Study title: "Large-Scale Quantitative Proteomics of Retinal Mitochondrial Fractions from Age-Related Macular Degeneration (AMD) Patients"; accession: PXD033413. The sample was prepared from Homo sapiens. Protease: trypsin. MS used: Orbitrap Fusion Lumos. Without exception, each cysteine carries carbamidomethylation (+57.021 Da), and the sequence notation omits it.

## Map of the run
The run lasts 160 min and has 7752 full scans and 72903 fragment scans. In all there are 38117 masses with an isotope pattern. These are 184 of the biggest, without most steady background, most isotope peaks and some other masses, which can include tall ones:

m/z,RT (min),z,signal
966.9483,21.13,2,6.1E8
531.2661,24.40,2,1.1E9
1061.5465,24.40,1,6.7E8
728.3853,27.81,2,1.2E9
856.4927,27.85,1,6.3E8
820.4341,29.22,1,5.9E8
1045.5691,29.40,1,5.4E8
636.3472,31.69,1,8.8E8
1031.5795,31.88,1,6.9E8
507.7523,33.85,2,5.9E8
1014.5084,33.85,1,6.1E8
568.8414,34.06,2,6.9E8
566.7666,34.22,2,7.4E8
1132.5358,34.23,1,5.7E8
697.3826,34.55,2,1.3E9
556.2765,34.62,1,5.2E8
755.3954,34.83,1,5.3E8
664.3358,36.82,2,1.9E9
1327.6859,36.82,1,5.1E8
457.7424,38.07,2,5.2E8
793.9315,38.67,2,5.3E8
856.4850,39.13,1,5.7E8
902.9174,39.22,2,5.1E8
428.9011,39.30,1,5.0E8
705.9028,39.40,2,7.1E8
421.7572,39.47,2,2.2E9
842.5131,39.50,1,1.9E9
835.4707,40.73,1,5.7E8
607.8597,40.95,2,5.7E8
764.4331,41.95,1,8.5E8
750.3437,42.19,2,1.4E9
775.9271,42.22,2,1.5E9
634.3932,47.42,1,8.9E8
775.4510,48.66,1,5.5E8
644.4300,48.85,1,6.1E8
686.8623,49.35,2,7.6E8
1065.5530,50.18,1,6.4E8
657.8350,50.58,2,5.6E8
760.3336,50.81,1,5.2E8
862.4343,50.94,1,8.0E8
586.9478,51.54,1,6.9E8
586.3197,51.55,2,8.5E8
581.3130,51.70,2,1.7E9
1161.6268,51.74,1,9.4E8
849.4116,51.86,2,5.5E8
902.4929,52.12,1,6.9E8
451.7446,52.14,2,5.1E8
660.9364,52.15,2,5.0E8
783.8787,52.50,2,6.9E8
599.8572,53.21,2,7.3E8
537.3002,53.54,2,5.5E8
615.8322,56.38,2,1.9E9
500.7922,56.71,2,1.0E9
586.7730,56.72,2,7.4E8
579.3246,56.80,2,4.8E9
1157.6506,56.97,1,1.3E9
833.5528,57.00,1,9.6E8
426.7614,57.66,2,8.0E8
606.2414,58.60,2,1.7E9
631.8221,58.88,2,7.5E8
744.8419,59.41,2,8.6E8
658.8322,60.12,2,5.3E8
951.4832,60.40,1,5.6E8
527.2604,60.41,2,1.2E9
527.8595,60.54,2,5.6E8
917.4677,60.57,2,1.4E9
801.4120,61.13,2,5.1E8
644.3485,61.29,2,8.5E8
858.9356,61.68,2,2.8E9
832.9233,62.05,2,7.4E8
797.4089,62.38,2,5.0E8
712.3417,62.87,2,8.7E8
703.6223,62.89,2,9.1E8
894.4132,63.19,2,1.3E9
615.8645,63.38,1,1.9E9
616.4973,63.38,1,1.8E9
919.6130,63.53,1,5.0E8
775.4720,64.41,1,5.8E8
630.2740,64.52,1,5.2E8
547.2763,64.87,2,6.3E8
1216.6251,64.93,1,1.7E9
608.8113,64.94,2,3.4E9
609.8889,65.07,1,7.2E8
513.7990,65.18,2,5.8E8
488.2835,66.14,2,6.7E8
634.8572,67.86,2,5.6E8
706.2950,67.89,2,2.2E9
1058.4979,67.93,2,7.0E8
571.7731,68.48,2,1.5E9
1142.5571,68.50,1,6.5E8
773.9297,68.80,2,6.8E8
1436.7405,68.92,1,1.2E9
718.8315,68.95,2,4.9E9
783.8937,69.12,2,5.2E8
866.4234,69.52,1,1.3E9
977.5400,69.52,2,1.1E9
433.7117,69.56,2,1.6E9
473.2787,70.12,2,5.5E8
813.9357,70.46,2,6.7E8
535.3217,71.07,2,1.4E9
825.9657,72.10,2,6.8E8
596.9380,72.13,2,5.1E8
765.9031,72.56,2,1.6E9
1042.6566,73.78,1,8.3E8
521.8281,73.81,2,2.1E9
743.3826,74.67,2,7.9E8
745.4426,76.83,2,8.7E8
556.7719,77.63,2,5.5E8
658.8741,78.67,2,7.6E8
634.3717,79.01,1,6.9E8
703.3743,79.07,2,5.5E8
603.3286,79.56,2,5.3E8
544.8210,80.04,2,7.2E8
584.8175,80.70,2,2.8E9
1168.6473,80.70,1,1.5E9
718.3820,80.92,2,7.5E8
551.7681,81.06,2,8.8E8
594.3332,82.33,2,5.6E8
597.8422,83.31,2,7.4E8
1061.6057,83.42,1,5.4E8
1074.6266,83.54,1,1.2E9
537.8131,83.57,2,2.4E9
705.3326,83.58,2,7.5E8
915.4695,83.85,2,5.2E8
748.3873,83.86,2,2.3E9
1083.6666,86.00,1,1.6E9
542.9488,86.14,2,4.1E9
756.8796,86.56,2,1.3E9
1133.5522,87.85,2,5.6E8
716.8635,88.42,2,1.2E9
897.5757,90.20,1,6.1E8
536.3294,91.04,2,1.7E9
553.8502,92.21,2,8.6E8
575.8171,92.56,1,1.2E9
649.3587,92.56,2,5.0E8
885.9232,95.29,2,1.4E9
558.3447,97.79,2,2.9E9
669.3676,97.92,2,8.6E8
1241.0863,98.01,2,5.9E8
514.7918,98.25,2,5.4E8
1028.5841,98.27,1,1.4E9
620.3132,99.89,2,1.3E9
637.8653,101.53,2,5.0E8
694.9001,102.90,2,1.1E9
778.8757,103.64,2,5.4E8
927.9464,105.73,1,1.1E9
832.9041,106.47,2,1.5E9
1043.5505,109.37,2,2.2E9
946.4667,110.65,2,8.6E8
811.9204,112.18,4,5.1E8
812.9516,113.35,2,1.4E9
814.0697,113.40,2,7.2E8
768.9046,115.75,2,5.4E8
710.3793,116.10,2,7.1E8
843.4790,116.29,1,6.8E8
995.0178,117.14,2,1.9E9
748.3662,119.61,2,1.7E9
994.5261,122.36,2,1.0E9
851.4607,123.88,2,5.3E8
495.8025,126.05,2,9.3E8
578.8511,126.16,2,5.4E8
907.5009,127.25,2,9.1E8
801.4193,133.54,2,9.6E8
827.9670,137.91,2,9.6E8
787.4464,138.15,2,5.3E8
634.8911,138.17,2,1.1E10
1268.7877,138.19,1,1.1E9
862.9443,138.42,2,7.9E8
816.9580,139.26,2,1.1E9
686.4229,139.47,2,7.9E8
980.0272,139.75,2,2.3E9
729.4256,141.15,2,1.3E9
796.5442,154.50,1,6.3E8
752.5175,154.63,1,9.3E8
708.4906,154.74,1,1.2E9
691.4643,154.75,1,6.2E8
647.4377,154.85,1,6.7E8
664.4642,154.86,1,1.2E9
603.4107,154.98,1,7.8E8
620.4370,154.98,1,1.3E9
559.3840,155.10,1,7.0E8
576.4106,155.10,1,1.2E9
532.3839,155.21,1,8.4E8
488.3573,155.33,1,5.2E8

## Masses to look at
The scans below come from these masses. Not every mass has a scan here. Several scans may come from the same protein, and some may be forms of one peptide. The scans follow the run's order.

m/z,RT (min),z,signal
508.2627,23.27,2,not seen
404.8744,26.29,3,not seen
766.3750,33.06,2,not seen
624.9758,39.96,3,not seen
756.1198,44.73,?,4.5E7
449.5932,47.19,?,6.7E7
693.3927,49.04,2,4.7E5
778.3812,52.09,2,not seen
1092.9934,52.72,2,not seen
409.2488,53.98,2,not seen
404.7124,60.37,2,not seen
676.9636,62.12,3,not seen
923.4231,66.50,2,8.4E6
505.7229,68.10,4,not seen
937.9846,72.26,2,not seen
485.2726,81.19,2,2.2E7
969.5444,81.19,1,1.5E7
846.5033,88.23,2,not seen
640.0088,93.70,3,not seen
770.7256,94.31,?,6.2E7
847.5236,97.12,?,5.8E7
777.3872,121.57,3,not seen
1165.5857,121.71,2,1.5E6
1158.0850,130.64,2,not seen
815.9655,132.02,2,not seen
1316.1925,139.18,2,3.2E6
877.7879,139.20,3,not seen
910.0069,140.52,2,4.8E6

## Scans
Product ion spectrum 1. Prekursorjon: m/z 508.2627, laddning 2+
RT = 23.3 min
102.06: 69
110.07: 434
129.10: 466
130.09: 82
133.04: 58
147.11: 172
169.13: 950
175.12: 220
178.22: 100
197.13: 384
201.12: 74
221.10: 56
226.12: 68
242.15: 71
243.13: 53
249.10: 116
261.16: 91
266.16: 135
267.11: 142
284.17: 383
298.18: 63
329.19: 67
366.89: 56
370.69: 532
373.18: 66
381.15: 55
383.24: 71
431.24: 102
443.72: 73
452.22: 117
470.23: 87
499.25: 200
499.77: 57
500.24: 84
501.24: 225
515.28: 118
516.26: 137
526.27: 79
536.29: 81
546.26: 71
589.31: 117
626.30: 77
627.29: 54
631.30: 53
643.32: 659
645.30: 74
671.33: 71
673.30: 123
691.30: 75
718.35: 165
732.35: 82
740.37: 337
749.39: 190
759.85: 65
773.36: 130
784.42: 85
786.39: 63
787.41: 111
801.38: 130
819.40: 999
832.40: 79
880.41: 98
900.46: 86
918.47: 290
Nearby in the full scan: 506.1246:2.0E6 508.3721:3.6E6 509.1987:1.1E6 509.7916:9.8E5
Fragment annotation:
147.11,y1 +K
284.17,y2 +H
383.24,y3 +V
718.35,y6 +GDY
819.40,y7 +T
918.47,y8 +V
197.13,b2 +PV
298.18,b3 +T
732.35,b7
129.10,y1-H2O
130.09,y1-NH3
266.16,y2-H2O
643.32,y5-H2O
801.38,y7-H2O
900.46,y8-H2O
452.22,b5-H2O
169.13,a2
201.12,int VT
110.07,imm. H
Top candidate: PVTGDYVHK - confident

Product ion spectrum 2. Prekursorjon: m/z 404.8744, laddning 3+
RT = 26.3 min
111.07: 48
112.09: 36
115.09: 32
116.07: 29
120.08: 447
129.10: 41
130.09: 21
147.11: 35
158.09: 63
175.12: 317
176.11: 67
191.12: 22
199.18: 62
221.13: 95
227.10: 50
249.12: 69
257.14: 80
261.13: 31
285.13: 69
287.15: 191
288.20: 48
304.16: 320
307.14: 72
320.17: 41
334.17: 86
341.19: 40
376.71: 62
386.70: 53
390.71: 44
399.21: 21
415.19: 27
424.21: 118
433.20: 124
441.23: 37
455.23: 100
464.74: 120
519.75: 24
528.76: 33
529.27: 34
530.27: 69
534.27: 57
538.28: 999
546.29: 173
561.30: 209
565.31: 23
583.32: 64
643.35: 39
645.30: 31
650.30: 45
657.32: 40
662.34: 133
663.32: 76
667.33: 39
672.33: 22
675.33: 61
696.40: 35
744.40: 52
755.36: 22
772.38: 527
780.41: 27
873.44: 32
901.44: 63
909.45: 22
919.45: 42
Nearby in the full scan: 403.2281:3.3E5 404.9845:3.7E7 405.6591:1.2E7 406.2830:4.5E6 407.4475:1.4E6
Fragment annotation:
175.12,y1 +R
304.16,y2 +E
433.20,y3 +E
546.29,y4 +L
675.33,y5 +E
772.38,y6 +P
386.70,y6²⁺
464.74,y7²⁺ +R
285.13,b2 +HF
441.23,b3 +R
667.33,b5 +PE
334.17,b5²⁺
780.41,b6 +L
390.71,b6²⁺
909.45,b7 +E
455.23,b7²⁺
519.75,b8²⁺ +E
158.09,y1-NH3
415.19,y3-H2O
657.32,y5-H2O
755.36,y6-NH3
424.21,b3-NH3
261.13,b4-NH3²⁺
650.30,b5-NH3
257.14,a2
227.10,int PE
530.27,int FRPE
112.09,imm. R-NH3
120.08,imm. F
Top candidate: HFRPELEER - confident

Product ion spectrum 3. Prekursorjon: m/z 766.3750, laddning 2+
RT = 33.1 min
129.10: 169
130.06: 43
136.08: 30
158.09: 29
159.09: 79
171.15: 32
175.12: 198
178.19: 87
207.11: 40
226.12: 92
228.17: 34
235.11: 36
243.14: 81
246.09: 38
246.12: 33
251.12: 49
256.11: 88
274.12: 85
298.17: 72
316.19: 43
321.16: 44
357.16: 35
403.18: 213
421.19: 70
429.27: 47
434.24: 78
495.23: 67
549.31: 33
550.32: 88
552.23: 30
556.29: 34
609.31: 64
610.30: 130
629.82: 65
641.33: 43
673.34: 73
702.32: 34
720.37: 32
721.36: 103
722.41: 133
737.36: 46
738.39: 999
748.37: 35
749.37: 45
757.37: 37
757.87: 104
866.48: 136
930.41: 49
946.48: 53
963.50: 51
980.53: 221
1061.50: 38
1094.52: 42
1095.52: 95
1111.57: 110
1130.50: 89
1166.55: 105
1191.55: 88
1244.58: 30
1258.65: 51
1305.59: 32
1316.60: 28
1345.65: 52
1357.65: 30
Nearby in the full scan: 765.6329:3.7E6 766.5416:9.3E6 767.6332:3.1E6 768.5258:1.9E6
Fragment annotation: none made
Top candidate: not identified

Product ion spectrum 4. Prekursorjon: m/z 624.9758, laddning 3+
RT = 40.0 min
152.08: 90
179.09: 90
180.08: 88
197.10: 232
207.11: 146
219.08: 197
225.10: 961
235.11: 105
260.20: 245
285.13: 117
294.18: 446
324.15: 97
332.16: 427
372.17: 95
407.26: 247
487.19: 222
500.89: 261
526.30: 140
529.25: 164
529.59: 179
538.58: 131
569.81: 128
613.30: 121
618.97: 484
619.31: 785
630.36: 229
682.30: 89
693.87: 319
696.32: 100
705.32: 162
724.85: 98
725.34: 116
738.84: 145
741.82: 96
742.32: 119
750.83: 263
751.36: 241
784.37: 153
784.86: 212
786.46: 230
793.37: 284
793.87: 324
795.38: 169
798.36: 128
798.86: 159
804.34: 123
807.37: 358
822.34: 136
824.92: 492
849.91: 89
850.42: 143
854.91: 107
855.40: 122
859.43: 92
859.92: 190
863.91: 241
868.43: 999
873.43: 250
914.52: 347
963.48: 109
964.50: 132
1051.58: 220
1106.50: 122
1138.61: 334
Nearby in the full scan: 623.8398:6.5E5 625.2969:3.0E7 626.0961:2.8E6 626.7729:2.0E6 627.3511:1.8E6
Fragment annotation:
260.20,y2 +LK
630.36,y5 +PCL
786.46,y6 +R
914.52,y7 +Q
1051.58,y8 +H
526.30,y8²⁺
1138.61,y9 +S
569.81,y9²⁺
693.87,y11²⁺ +TF
824.92,y13²⁺ +FD
868.43,y14²⁺ +S
225.10,b2 +HS
372.17,b3 +F
487.19,b4 +D
822.34,b7 +TFS
750.83,b12²⁺
807.37,b13²⁺ +L
863.91,b14²⁺ +L
859.43,y14-H2O²⁺
859.92,y14-NH3²⁺
741.82,b12-H2O²⁺
798.36,b13-H2O²⁺
854.91,b14-H2O²⁺
855.40,b14-NH3²⁺
197.10,a2
618.97,parent-H2O³⁺
619.31,parent-NH3³⁺
207.11,int SF-CO
235.11,int SF
742.32,b12-H2O²⁺ isotope
798.86,b13-H2O²⁺ isotope
Top candidate: HSFDTFSHQRPCLLK - confident

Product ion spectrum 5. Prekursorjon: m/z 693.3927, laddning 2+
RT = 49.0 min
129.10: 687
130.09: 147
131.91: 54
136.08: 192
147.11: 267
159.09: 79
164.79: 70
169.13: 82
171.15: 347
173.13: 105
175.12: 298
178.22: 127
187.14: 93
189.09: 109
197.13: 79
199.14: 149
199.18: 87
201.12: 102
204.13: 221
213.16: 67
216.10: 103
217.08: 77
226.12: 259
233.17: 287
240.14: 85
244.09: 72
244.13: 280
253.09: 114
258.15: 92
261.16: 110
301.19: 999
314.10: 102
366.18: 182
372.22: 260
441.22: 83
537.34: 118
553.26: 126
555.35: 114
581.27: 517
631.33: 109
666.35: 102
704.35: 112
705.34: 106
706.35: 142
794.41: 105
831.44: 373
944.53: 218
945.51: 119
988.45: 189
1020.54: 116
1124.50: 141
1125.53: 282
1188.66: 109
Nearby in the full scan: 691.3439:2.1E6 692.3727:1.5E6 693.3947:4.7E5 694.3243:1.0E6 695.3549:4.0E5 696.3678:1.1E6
Fragment annotation:
147.11,y1 +K
204.13,y2 +G
301.19,y3 +P
372.22,y4 +A
631.33,y6 +CV
831.44,y8 +SL
944.53,y9 +L
199.14,b2 +VV
555.35,b5 +DKL
129.10,y1-H2O
130.09,y1-NH3
537.34,b5-H2O
171.15,a2
226.12,int APG
Top candidate: VVDKLSLCVAPGK - confident

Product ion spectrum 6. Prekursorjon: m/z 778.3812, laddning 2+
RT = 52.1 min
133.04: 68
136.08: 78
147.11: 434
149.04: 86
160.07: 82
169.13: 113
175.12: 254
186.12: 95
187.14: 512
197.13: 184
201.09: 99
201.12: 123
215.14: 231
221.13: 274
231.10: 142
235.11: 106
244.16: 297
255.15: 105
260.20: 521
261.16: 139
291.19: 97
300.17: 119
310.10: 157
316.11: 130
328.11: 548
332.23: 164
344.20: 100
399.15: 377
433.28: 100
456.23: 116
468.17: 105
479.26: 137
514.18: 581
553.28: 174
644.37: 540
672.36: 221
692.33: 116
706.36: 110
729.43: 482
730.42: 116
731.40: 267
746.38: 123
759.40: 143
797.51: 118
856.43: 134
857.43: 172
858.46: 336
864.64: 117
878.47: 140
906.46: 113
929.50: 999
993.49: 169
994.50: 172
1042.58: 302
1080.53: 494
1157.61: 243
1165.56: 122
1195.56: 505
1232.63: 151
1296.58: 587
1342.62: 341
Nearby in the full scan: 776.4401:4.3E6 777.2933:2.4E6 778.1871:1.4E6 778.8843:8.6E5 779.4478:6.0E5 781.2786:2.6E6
Fragment annotation:
147.11,y1 +K
260.20,y2 +L
729.43,y6
858.46,y7 +E
929.50,y8 +A
1042.58,y9 +L
1157.61,y10 +D
328.11,b3 +[Gln->pyro-Glu]-QSE
399.15,b4 +A
514.18,b5 +D
1296.58,b12
310.10,b3-H2O
316.11,int EAD
Top candidate: [Gln->pyro-Glu]-QSEADLAETRPDLK - confident

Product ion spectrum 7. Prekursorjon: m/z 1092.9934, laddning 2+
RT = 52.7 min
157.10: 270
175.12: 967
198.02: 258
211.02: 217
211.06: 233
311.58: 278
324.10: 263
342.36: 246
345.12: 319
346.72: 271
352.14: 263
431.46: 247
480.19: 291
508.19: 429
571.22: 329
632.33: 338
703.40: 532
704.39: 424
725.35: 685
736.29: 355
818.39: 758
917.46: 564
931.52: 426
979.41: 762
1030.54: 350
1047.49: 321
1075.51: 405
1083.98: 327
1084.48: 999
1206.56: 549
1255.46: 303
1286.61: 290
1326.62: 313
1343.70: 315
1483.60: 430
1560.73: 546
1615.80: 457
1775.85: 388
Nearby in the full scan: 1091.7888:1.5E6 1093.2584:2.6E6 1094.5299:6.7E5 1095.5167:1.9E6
Fragment annotation:
175.12,y1 +R
703.40,y5
931.52,y7 +LD
1206.56,y9 +CD
725.35,y11²⁺ +KD
345.12,b3 +SPC
508.19,b4 +Y
736.29,b6 +ID
979.41,b8 +KD
157.10,a2
480.19,a4
1083.98,parent-H2O²⁺
1084.48,parent-NH3²⁺
324.10,int CY
Top candidate: SPCYIDKDCDLDIVCRR - fairly confident

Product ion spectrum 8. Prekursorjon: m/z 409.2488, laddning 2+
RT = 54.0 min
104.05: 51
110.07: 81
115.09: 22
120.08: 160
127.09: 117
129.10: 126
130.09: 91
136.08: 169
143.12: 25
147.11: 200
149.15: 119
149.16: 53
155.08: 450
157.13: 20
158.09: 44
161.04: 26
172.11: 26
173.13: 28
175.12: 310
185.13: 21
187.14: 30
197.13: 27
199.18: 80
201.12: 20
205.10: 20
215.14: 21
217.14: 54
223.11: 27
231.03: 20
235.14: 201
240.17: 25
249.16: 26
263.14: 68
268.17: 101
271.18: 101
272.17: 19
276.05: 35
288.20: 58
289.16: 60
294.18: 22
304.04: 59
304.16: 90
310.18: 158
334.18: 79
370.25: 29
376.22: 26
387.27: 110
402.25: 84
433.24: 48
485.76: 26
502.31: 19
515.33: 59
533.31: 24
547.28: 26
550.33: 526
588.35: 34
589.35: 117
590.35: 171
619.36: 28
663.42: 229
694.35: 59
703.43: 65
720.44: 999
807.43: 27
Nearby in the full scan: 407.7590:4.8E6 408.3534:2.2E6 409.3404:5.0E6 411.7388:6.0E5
Fragment annotation:
175.12,y1 +R
288.20,y2 +L
387.27,y3 +V
550.33,y4 +Y
663.42,y5 +I
720.44,y6 +G
155.08,b2 +PG
268.17,b3 +I
158.09,y1-NH3
271.18,y2-NH3
370.25,y3-NH3
533.31,y4-NH3
127.09,a2
240.17,a3
235.14,int YV-CO
263.14,int YV
334.18,int GIY
376.22,int IYV
433.24,int GIYV
136.08,imm. Y
Top candidate: PGIYVLR - confident

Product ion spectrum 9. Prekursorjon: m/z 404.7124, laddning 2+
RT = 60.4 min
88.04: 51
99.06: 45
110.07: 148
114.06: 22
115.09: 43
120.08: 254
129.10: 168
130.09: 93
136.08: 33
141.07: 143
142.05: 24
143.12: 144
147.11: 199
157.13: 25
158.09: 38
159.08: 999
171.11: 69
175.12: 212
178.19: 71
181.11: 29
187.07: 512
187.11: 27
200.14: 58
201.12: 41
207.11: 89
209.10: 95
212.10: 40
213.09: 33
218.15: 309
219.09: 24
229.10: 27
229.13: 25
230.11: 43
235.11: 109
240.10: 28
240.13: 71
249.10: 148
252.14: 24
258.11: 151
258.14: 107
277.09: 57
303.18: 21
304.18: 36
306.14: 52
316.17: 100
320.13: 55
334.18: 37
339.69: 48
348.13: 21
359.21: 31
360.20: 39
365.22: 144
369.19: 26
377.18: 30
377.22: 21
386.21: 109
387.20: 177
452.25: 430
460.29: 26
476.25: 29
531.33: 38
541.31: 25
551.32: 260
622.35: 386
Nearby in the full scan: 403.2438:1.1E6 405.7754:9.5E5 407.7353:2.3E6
Fragment annotation:
147.11,y1 +K
218.15,y2 +A
365.22,y3 +F
452.25,y4 +S
551.32,y5 +V
622.35,y6 +A
187.07,b2 +DA
258.11,b3 +A
129.10,y1-H2O
130.09,y1-NH3
200.14,y2-H2O
201.12,y2-NH3
240.10,b3-H2O
88.04,a1
159.08,a2
230.11,a3
143.12,int AV-CO
171.11,int AV
187.11,int VS
207.11,int SF-CO
235.11,int SF
240.13,int AVS-H2O
258.14,int AVS
306.14,int SFA
316.17,int VSF-H2O
334.18,int VSF
120.08,imm. F
Top candidate: DAAVSFAK - confident

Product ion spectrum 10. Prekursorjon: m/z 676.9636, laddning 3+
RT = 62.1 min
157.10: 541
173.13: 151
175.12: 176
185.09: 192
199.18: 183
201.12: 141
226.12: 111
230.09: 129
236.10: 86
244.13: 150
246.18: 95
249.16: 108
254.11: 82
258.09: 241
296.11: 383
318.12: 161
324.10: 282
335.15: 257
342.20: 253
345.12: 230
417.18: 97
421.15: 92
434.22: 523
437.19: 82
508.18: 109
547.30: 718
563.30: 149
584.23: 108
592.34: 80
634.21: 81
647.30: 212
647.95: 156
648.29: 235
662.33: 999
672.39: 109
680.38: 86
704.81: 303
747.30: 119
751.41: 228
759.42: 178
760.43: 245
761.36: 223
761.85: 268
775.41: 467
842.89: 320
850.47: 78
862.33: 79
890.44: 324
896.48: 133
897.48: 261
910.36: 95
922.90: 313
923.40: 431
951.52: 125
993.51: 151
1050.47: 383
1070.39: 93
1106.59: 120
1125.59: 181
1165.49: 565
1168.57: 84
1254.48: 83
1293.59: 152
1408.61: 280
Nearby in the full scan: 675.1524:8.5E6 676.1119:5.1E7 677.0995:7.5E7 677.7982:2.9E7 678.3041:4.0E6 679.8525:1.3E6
Compared with scan 7, the neutral mass is about 156.10 Da lighter. Recurring here: scan 7's b3, b4 and y1. Moved by the same mass, divided by the ion's charge: scan 7's y5 to 547.30 (y4 here), y7 to 775.41 (y6 here), y9 to 1050.47 (y8 here), y11²⁺ to 647.30 (y10²⁺ here).
Fragment annotation:
175.12,y1 +R
335.15,y2 +C
434.22,y3 +V
547.30,y4 +I
662.33,y5 +D
775.41,y6 +L
890.44,y7 +D
1050.47,y8 +C
1165.49,y9 +D
1293.59,y10 +K
647.30,y10²⁺
1408.61,y11 +D
704.81,y11²⁺
761.36,y12²⁺ +I
842.89,y13²⁺ +Y
922.90,y14²⁺ +C
647.95,y15³⁺ +P
185.09,b2 +SP
345.12,b3 +C
508.18,b4 +Y
1254.48,b10
318.12,y2-NH3
157.10,a2
230.09,int PC-CO
244.13,int DK
258.09,int PC
296.11,int CY-CO
324.10,int CY
342.20,int LDI
421.15,int PCY
437.19,int CYI
648.29,y15³⁺ isotope
761.85,y12²⁺ isotope
923.40,y14²⁺ isotope
Top candidate: SPCYIDKDCDLDIVCR - confident

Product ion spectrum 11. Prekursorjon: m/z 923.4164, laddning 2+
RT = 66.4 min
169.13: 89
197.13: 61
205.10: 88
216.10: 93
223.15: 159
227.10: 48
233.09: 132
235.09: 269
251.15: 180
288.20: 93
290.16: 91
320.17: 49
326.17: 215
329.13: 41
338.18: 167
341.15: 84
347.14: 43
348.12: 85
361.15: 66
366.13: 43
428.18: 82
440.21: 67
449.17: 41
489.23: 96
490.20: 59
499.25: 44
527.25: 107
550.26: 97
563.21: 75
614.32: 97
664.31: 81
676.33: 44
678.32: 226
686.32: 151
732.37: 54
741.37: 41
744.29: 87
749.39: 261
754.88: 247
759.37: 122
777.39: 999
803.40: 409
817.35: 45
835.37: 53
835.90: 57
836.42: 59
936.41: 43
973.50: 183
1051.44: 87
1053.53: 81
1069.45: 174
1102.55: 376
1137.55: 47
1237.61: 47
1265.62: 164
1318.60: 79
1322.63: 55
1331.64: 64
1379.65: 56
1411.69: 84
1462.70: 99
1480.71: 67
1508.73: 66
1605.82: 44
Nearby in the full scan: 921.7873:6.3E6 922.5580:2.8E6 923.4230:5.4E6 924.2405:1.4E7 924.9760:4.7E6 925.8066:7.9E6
Fragment annotation:
235.09,y2 +TD
366.13,y3 +M
744.29,y7
1069.45,y10 +PVE
251.15,b2 +HI
338.18,b3 +S
550.26,b5 +PD
678.32,b6 +Q
777.39,b7 +V
973.50,b9 +PV
1102.55,b10 +E
1265.62,b11 +Y
1322.63,b12 +G
1379.65,b13 +G
1480.71,b14 +T
348.12,y3-H2O
449.17,y4-H2O
563.21,y6-H2O
1051.44,y10-H2O
320.17,b3-H2O
759.37,b7-H2O
1462.70,b14-H2O
223.15,a2
749.39,a7
169.13,int VP-CO
197.13,int VP
205.10,int TM-CO
216.10,int GGT
233.09,int TM
326.17,int PVE
341.15,int PDQ
347.14,int GGTM
428.18,int SPDQ
440.21,int PDQV
489.23,int PVEY
Top candidate: HISPDQVPVEYGGTMTD - confident

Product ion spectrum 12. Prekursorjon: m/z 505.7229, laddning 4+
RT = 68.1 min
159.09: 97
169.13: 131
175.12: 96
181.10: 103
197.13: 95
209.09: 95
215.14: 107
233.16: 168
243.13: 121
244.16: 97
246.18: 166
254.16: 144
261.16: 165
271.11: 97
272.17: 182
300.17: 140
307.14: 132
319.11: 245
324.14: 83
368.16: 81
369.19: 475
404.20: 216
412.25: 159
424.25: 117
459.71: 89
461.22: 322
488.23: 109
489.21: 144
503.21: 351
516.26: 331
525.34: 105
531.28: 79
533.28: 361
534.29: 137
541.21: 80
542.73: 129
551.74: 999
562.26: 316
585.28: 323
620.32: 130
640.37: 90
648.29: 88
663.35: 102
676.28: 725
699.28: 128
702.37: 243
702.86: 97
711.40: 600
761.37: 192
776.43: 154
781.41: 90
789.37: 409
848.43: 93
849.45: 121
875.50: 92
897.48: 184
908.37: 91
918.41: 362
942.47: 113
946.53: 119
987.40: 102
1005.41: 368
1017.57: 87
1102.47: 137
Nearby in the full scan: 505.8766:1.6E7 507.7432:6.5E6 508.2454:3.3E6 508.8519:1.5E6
Fragment annotation:
175.12,y1 +R
1102.47,y9
551.74,y9²⁺
542.73,y9-H2O²⁺
Top candidate: [Gln->pyro-Glu]-QFAPQSLYNMMGEAYMR - doubtful

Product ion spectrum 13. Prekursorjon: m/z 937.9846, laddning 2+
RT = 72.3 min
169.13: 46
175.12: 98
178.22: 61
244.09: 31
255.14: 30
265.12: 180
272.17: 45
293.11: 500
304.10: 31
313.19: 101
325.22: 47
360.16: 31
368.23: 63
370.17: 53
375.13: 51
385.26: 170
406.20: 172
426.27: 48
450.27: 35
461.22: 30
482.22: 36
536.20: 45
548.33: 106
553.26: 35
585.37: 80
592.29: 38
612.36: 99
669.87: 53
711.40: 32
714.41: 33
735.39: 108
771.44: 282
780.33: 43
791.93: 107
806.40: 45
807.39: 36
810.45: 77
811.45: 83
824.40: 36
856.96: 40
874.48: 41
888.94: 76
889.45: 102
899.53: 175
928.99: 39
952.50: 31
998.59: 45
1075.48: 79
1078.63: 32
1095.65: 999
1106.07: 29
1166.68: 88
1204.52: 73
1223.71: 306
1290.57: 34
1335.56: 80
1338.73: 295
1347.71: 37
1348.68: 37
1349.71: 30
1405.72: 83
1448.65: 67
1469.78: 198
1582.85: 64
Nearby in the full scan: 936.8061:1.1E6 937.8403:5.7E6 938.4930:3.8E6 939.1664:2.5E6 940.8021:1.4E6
Fragment annotation:
175.12,y1 +R
385.26,y3 +PI
585.37,y5 +SI
714.41,y6 +E
771.44,y7 +G
899.53,y8 +K
450.27,y8²⁺
998.59,y9 +V
1095.65,y10 +P
548.33,y10²⁺
1166.68,y11 +A
1223.71,y12 +G
612.36,y12²⁺
1338.73,y13 +D
669.87,y13²⁺
1469.78,y14 +M
735.39,y14²⁺
1582.85,y15 +I
791.93,y15²⁺
293.11,b2 +YE
406.20,b3 +I
780.33,b7
368.23,y3-NH3
1078.63,y10-NH3
265.12,a2
928.99,parent-H2O²⁺
244.09,int DGA
304.10,int MDG
325.22,int PVK
360.16,int IMD
375.13,int MDGA
Top candidate: YEIMDGAPVKGESIPIR - confident

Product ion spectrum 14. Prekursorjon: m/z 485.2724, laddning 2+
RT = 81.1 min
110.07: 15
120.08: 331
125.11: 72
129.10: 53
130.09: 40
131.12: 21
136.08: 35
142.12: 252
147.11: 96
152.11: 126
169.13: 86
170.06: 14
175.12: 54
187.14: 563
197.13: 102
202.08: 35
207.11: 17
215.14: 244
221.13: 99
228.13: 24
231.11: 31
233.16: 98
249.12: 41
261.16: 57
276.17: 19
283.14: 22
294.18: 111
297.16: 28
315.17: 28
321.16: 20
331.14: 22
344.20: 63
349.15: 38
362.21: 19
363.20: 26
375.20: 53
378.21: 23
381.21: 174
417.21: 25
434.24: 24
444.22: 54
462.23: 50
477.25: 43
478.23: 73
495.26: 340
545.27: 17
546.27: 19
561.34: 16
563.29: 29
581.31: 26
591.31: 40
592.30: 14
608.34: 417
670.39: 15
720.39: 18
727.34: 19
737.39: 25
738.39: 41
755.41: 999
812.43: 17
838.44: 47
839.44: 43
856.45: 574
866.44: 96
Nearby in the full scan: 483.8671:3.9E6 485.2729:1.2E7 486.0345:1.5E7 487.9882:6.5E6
Fragment annotation:
147.11,y1 +K
294.18,y2 +F
381.21,y3 +S
495.26,y4 +N
608.34,y5 +L
755.41,y6 +F
378.21,y6²⁺
856.45,y7 +T
215.14,b2 +LT
362.21,b3 +F
129.10,y1-H2O
130.09,y1-NH3
276.17,y2-H2O
363.20,y3-H2O
477.25,y4-H2O
478.23,y4-NH3
737.39,y6-H2O
738.39,y6-NH3
838.44,y7-H2O
839.44,y7-NH3
197.13,b2-H2O
344.20,b3-H2O
187.14,a2
202.08,int NS
221.13,int TF-CO
228.13,int LN
231.11,int TF-H2O
233.16,int FL-CO
249.12,int TF
261.16,int FL
297.16,int LNS-H2O
315.17,int LNS
331.14,int NSF-H2O
349.15,int NSF
375.20,int FLN
462.23,int FLNS
120.08,imm. F
Top candidate: LTFLNSFK - confident

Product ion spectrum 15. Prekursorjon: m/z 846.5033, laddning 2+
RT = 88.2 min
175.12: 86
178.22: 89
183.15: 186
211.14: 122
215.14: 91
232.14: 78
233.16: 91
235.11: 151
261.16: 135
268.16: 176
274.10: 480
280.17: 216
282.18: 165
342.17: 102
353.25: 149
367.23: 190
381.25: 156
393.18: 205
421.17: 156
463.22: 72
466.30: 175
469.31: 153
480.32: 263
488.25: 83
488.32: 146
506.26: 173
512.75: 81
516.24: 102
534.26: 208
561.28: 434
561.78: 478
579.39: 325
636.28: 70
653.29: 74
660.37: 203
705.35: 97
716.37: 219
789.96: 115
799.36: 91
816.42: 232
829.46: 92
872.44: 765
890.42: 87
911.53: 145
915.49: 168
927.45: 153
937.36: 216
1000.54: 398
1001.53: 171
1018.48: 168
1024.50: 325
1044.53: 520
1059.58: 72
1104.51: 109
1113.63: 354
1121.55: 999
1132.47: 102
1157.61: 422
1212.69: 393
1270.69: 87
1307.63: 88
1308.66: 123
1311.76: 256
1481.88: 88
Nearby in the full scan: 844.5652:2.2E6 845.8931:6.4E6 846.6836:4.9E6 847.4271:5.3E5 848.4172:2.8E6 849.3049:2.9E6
Fragment annotation:
175.12,y1 +R
488.32,y4 +VLT
660.37,y6 +GD
872.44,y8 +PD
1000.54,y9 +K
1113.63,y10 +L
1212.69,y11 +V
1311.76,y12 +V
789.96,y15²⁺ +PAV
211.14,b2 +LP
282.18,b3 +A
381.25,b4 +V
480.32,b5 +V
579.39,b6 +V
183.15,a2
353.25,a4
268.16,int PAV
367.23,int PAVV
466.30,int PAVVV
Top candidate: LPAVVVLKPDGDVLTR - confident

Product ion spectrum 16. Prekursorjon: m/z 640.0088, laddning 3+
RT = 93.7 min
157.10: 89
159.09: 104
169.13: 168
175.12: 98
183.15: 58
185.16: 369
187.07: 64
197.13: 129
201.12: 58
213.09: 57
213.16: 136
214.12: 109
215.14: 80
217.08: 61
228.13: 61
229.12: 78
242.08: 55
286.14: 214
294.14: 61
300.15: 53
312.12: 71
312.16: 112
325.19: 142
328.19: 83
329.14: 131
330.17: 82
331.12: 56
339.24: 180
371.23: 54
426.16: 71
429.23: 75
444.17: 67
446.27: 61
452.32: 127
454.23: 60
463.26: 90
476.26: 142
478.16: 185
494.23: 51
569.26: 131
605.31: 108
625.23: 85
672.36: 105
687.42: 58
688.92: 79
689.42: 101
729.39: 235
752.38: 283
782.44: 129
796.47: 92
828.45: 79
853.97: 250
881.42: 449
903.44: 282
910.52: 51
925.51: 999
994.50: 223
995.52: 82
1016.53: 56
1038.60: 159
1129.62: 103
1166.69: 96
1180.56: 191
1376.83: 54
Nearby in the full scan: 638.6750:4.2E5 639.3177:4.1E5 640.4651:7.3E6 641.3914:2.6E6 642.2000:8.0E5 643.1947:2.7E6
Fragment annotation:
903.44,y8
1016.53,y9 +L
1129.62,y10 +L
214.12,b2 +VN
Top candidate: VNFTVEVLLPDKASEEK - fairly confident
Looks chimeric with: VLDSGAPIKIPVGPETLGR, 3+, precursor 640.37. Ions: y1 175.12, b2 213.16, b3 328.19, y4 446.27, y6 672.36, y7 729.39, y8 828.45, y9 925.51, y10 1038.60, y11 1166.69, y13 1376.83

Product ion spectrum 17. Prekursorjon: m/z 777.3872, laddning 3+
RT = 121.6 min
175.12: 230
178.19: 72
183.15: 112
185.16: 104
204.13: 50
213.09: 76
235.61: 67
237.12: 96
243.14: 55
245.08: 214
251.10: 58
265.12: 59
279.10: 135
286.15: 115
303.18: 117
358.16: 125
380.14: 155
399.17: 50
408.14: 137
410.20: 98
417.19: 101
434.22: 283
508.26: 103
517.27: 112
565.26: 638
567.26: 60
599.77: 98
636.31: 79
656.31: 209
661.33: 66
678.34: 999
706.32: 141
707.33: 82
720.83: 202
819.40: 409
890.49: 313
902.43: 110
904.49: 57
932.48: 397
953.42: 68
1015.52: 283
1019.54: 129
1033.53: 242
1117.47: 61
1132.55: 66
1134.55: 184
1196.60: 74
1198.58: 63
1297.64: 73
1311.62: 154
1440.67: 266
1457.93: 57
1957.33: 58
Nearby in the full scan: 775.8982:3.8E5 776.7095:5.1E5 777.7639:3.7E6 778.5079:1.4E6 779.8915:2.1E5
Fragment annotation:
175.12,y1 +R
303.18,y2 +Q
434.22,y3 +M
565.26,y4 +M
678.34,y5 +L
890.49,y7 +LV
1019.54,y8 +E
1134.55,y9 +D
819.40,b7
410.20,b7²⁺
932.48,b8 +I
1033.53,b9 +T
517.27,b9²⁺
1196.60,b10 +Y
1311.62,b11 +D
656.31,b11²⁺
1440.67,b12 +E
720.83,b12²⁺
286.15,y2-NH3
417.19,y3-NH3
1015.52,b9-H2O
508.26,b9-H2O²⁺
183.15,a2
904.49,a8
237.12,int TY-CO
243.14,int EL
245.08,int ED
251.10,int YD-CO
265.12,int TY
279.10,int YD
358.16,int EDI
380.14,int TYD
408.14,int YDE
706.32,int PIHNED
Top candidate: IPIHNEDITYDELVLMMQR - confident

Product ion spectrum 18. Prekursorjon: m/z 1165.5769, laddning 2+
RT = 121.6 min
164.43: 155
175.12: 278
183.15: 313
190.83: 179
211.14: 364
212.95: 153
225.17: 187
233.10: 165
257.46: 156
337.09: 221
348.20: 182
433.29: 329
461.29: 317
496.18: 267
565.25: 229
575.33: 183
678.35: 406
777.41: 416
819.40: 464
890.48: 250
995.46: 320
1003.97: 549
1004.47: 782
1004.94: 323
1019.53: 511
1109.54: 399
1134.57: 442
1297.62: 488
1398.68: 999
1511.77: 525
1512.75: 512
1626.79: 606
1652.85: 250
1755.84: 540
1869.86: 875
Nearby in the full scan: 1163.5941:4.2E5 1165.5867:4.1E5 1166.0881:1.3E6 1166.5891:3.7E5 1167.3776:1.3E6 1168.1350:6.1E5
The same neutral mass as scan 17, in a different charge state and at about the same time. Recurring here: scan 17's b7, y1, y4, y5, y8 and y9.
Fragment annotation:
175.12,y1 +R
565.25,y4 +MMQ
678.35,y5 +L
777.41,y6 +V
1019.53,y8 +EL
1134.57,y9 +D
1297.62,y10 +Y
1398.68,y11 +T
1511.77,y12 +I
1626.79,y13 +D
1755.84,y14 +E
1869.86,y15 +N
1003.97,y16²⁺ +H
211.14,b2 +IP
461.29,b4 +IH
575.33,b5 +N
819.40,b7 +ED
995.46,y16-NH3²⁺
183.15,a2
433.29,a4
348.20,int PIH
496.18,int HNED
1004.47,y16²⁺ isotope
Top candidate: IPIHNEDITYDELVLMMQR - confident

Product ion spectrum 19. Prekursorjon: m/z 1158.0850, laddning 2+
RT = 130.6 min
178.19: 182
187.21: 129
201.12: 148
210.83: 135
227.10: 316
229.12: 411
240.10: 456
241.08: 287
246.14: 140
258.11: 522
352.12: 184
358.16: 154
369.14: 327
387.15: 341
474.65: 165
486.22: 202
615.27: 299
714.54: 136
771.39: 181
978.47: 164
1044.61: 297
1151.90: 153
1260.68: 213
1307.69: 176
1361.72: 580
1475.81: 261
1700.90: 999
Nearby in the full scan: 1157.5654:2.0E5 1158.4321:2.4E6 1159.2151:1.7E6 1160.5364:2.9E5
Fragment annotation:
1044.61,y9
1260.68,y11 +S[Formyl]T
1361.72,y12 +T
1700.90,y15 +PEL
229.12,b2 +VE
358.16,b3 +E
486.22,b4 +Q
615.27,b5 +E
201.12,a2
227.10,int EP
240.10,int EQ-H2O
258.11,int EQ
369.14,int EEQ-H2O
387.15,int EEQ
Top candidate: VEEQEPELTS[Formyl]TPNFVVEVIK - doubtful; VEEQEPELTST[Formyl]PNFVVEVIK - doubtful

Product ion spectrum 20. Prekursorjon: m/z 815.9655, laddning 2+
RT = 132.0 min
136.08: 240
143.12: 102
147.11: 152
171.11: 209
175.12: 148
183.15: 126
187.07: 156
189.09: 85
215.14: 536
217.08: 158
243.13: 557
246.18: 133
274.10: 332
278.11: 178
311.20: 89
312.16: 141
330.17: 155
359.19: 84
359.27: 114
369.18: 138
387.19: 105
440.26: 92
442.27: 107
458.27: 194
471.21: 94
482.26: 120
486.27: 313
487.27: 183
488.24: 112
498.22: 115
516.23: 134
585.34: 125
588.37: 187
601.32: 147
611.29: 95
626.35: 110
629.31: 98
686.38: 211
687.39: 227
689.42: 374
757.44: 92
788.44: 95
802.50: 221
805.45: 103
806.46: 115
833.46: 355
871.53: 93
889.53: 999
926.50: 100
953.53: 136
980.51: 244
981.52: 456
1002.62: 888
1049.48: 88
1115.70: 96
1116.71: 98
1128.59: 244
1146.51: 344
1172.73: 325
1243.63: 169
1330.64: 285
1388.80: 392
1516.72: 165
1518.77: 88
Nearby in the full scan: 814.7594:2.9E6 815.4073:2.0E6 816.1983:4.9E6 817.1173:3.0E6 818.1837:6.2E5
Fragment annotation:
147.11,y1 +K
246.18,y2 +V
359.27,y3 +L
588.37,y5 +TQ
689.42,y6 +T
802.50,y7 +L
889.53,y8 +S
1002.62,y9 +L
1115.70,y10 +L
1172.73,y11 +G
1388.80,y13 +SE
243.13,b2 +IE
330.17,b3 +S
516.23,b5 +EG
629.31,b6 +L
871.53,y8-H2O
312.16,b3-H2O
498.22,b5-H2O
215.14,a2
488.24,a5
601.32,a6
143.12,int GL-CO
171.11,int GL
187.07,int EG
189.09,int ES-CO
217.08,int ES
274.10,int SEG
387.19,int SEGL
442.27,int TQLV
1116.71,y10 isotope
Top candidate: IESEGLLSLTTQLVK - confident

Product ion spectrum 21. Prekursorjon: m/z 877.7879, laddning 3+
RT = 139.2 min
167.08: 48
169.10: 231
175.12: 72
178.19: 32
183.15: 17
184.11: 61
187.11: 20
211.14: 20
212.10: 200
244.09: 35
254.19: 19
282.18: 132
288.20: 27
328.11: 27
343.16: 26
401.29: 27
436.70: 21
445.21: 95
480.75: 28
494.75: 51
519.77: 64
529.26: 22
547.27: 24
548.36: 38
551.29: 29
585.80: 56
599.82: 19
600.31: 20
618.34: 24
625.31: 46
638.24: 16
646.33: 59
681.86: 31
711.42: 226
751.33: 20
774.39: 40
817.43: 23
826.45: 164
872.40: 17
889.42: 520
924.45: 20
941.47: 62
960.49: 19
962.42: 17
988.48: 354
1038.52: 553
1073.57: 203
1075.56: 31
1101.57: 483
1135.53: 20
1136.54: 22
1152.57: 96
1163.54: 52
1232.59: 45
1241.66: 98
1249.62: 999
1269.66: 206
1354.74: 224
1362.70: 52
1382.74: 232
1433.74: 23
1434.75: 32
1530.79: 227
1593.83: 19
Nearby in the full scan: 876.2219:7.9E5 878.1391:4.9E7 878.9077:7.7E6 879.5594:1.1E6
Fragment annotation:
175.12,y1 +R
288.20,y2 +L
401.29,y3 +L
548.36,y4 +F
711.42,y5 +Y
826.45,y6 +D
941.47,y7 +D
1038.52,y8 +P
519.77,y8²⁺
1152.57,y9 +N
1249.62,y10 +P
625.31,y10²⁺
1362.70,y11 +L
681.86,y11²⁺
1433.74,y12 +A
1530.79,y13 +P
547.27,b4
646.33,b5 +V
774.39,b6 +Q
889.42,b7 +D
445.21,b7²⁺
988.48,b8 +V
494.75,b8²⁺
1101.57,b9 +L
551.29,b9²⁺
599.82,b10²⁺ +P
1269.66,b11 +A
1382.74,b12 +L
1593.83,b14 +PN
924.45,y7-NH3
1135.53,y9-NH3
1232.59,y10-NH3
436.70,b7-NH3²⁺
618.34,a5
960.49,a8
1073.57,a9
1241.66,a11
1354.74,a12
169.10,int PA
183.15,int LP-CO
184.11,int PN-CO
211.14,int LP
212.10,int PN
244.09,int EN
282.18,int LPA
328.11,int PDD
343.16,int ENV
638.24,int PDDYF
751.33,int PDDYFL
600.31,b10²⁺ isotope
1136.54,y9-NH3 isotope
1434.75,y12 isotope
Top candidate: FRENVQDVLPALPNPDDYFLLR - confident

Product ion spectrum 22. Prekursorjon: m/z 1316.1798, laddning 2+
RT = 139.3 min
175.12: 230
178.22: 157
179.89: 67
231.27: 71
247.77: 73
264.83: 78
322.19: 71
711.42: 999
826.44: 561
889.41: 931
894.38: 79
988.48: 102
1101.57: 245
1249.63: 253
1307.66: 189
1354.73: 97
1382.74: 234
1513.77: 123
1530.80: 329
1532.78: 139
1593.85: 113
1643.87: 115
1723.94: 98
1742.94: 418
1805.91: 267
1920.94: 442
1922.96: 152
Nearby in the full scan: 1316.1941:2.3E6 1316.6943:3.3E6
The same neutral mass as scan 21, at another charge and at about the same time. The peaks in common include scan 21's b9, b12, b14, y1, y5, y6, y10 and y13.
Fragment annotation:
175.12,y1 +R
711.42,y5
826.44,y6 +D
1249.63,y10
1530.80,y13 +PAL
1643.87,y14 +L
1742.94,y15 +V
889.41,b7
988.48,b8 +V
1101.57,b9 +L
1382.74,b12 +PAL
1593.85,b14 +PN
1805.91,b16 +PD
1920.94,b17 +D
1513.77,y13-NH3
1307.66,parent-NH3²⁺
Top candidate: FRENVQDVLPALPNPDDYFLLR - fairly confident

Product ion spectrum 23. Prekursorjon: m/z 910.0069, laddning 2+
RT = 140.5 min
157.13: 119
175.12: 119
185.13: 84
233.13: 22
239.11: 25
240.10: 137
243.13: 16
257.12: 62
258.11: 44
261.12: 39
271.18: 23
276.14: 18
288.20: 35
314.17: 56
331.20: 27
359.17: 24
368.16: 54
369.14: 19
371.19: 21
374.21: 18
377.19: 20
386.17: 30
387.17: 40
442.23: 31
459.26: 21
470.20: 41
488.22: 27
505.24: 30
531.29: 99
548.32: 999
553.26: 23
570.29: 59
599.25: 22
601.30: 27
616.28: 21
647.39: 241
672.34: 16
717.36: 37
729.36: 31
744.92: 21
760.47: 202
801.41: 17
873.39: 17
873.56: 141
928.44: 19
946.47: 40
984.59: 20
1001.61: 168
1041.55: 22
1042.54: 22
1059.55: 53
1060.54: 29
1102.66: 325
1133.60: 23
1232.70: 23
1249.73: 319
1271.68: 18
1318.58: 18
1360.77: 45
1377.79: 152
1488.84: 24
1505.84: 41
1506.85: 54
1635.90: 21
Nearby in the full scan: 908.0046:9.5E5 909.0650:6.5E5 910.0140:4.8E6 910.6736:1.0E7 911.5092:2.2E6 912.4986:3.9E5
Fragment annotation:
175.12,y1 +R
288.20,y2 +L
548.32,y4 +PY
647.39,y5 +V
760.47,y6 +L
873.56,y7 +L
1001.61,y8 +Q
1102.66,y9 +T
1249.73,y10 +F
1377.79,y11 +Q
1505.84,y12 +Q
185.13,b2 +AL
314.17,b3 +E
442.23,b4 +Q
570.29,b5 +Q
717.36,b6 +F
946.47,b8 +TQ
1059.55,b9 +L
1271.68,b11 +LV
271.18,y2-NH3
531.29,y4-NH3
984.59,y8-NH3
1232.70,y10-NH3
1360.77,y11-NH3
744.92,y12-NH3²⁺
553.26,b5-NH3
928.44,b8-H2O
157.13,a2
233.13,int PY-CO
240.10,int EQ-H2O
243.13,int LE
257.12,int QQ
258.11,int EQ
261.12,int PY
276.14,int QF
368.16,int EQQ-H2O
371.19,int LEQ
374.21,int PYL
386.17,int EQQ
505.24,int QQFT
1506.85,y12 isotope
Top candidate: ALEQQFTQLLVPYLR - confident

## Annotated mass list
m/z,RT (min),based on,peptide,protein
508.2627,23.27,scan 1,PVTGDYVHK,ATP6V0A1
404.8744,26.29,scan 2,HFRPELEER,NDUFV1
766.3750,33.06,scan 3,no label,-
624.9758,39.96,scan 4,HSFDTFSHQRPCLLK,ALDH3A2
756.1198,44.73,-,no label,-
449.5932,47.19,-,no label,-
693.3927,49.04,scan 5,VVDKLSLCVAPGK,TREX1
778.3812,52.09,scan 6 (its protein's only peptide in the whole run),[Gln->pyro-Glu]-QSEADLAETRPDLK,LAYN (rests on one peptide)
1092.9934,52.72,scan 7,SPCYIDKDCDLDIVCRR,ALDH3A2
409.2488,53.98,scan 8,PGIYVLR,SEC14L2
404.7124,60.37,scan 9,DAAVSFAK,SLC25A5
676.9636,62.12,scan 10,SPCYIDKDCDLDIVCR,ALDH3A2
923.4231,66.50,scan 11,HISPDQVPVEYGGTMTD,SEC14L2
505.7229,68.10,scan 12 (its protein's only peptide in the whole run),[Gln->pyro-Glu]-QFAPQSLYNMMGEAYMR (only a guess),"TMTC2, if the peptide is right (rests on one peptide)"
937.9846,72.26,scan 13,YEIMDGAPVKGESIPIR,VPS26A
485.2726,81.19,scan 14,LTFLNSFK,ATP6V0A1 (or a close relative)
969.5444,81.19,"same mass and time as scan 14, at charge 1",LTFLNSFK,ATP6V0A1 (or a close relative)
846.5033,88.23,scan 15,LPAVVVLKPDGDVLTR,NXNL1
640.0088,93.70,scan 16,VNFTVEVLLPDKASEEK,SEC14L2
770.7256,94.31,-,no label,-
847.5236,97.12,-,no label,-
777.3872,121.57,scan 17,IPIHNEDITYDELVLMMQR,TFG
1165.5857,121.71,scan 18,IPIHNEDITYDELVLMMQR,TFG
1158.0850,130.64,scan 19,VEEQEPELTS[Formyl]TPNFVVEVIK (only a guess),"C1QBP, if the peptide is right"
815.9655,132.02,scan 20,IESEGLLSLTTQLVK,MRPS27
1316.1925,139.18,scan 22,FRENVQDVLPALPNPDDYFLLR,SEC14L2 (or a close relative)
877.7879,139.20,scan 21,FRENVQDVLPALPNPDDYFLLR,SEC14L2 (or a close relative)
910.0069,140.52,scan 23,ALEQQFTQLLVPYLR,IMPG1

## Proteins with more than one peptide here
- Scans 1 and 14: 2 peptides of V-type proton ATPase 116 kDa subunit a 1 (ATP6V0A1, Q93050). These scans cover residues 209-217 and 529-536 of its 837 residues. 1 of the peptides could also come from a close relative.
- Scans 4, 7 and 10: 3 peptides of Aldehyde dehydrogenase family 3 member A2 (ALDH3A2, P51648). These scans cover residues 212-228 and 414-428 of its 485 residues.
- Scans 8, 11, 16, 21 and 22: 4 peptides of SEC14-like protein 2 (SEC14L2, O76054). These scans cover residues 19-40, 231-247, 358-364 and 377-393 of its 403 residues. 1 of the peptides could also come from a close relative.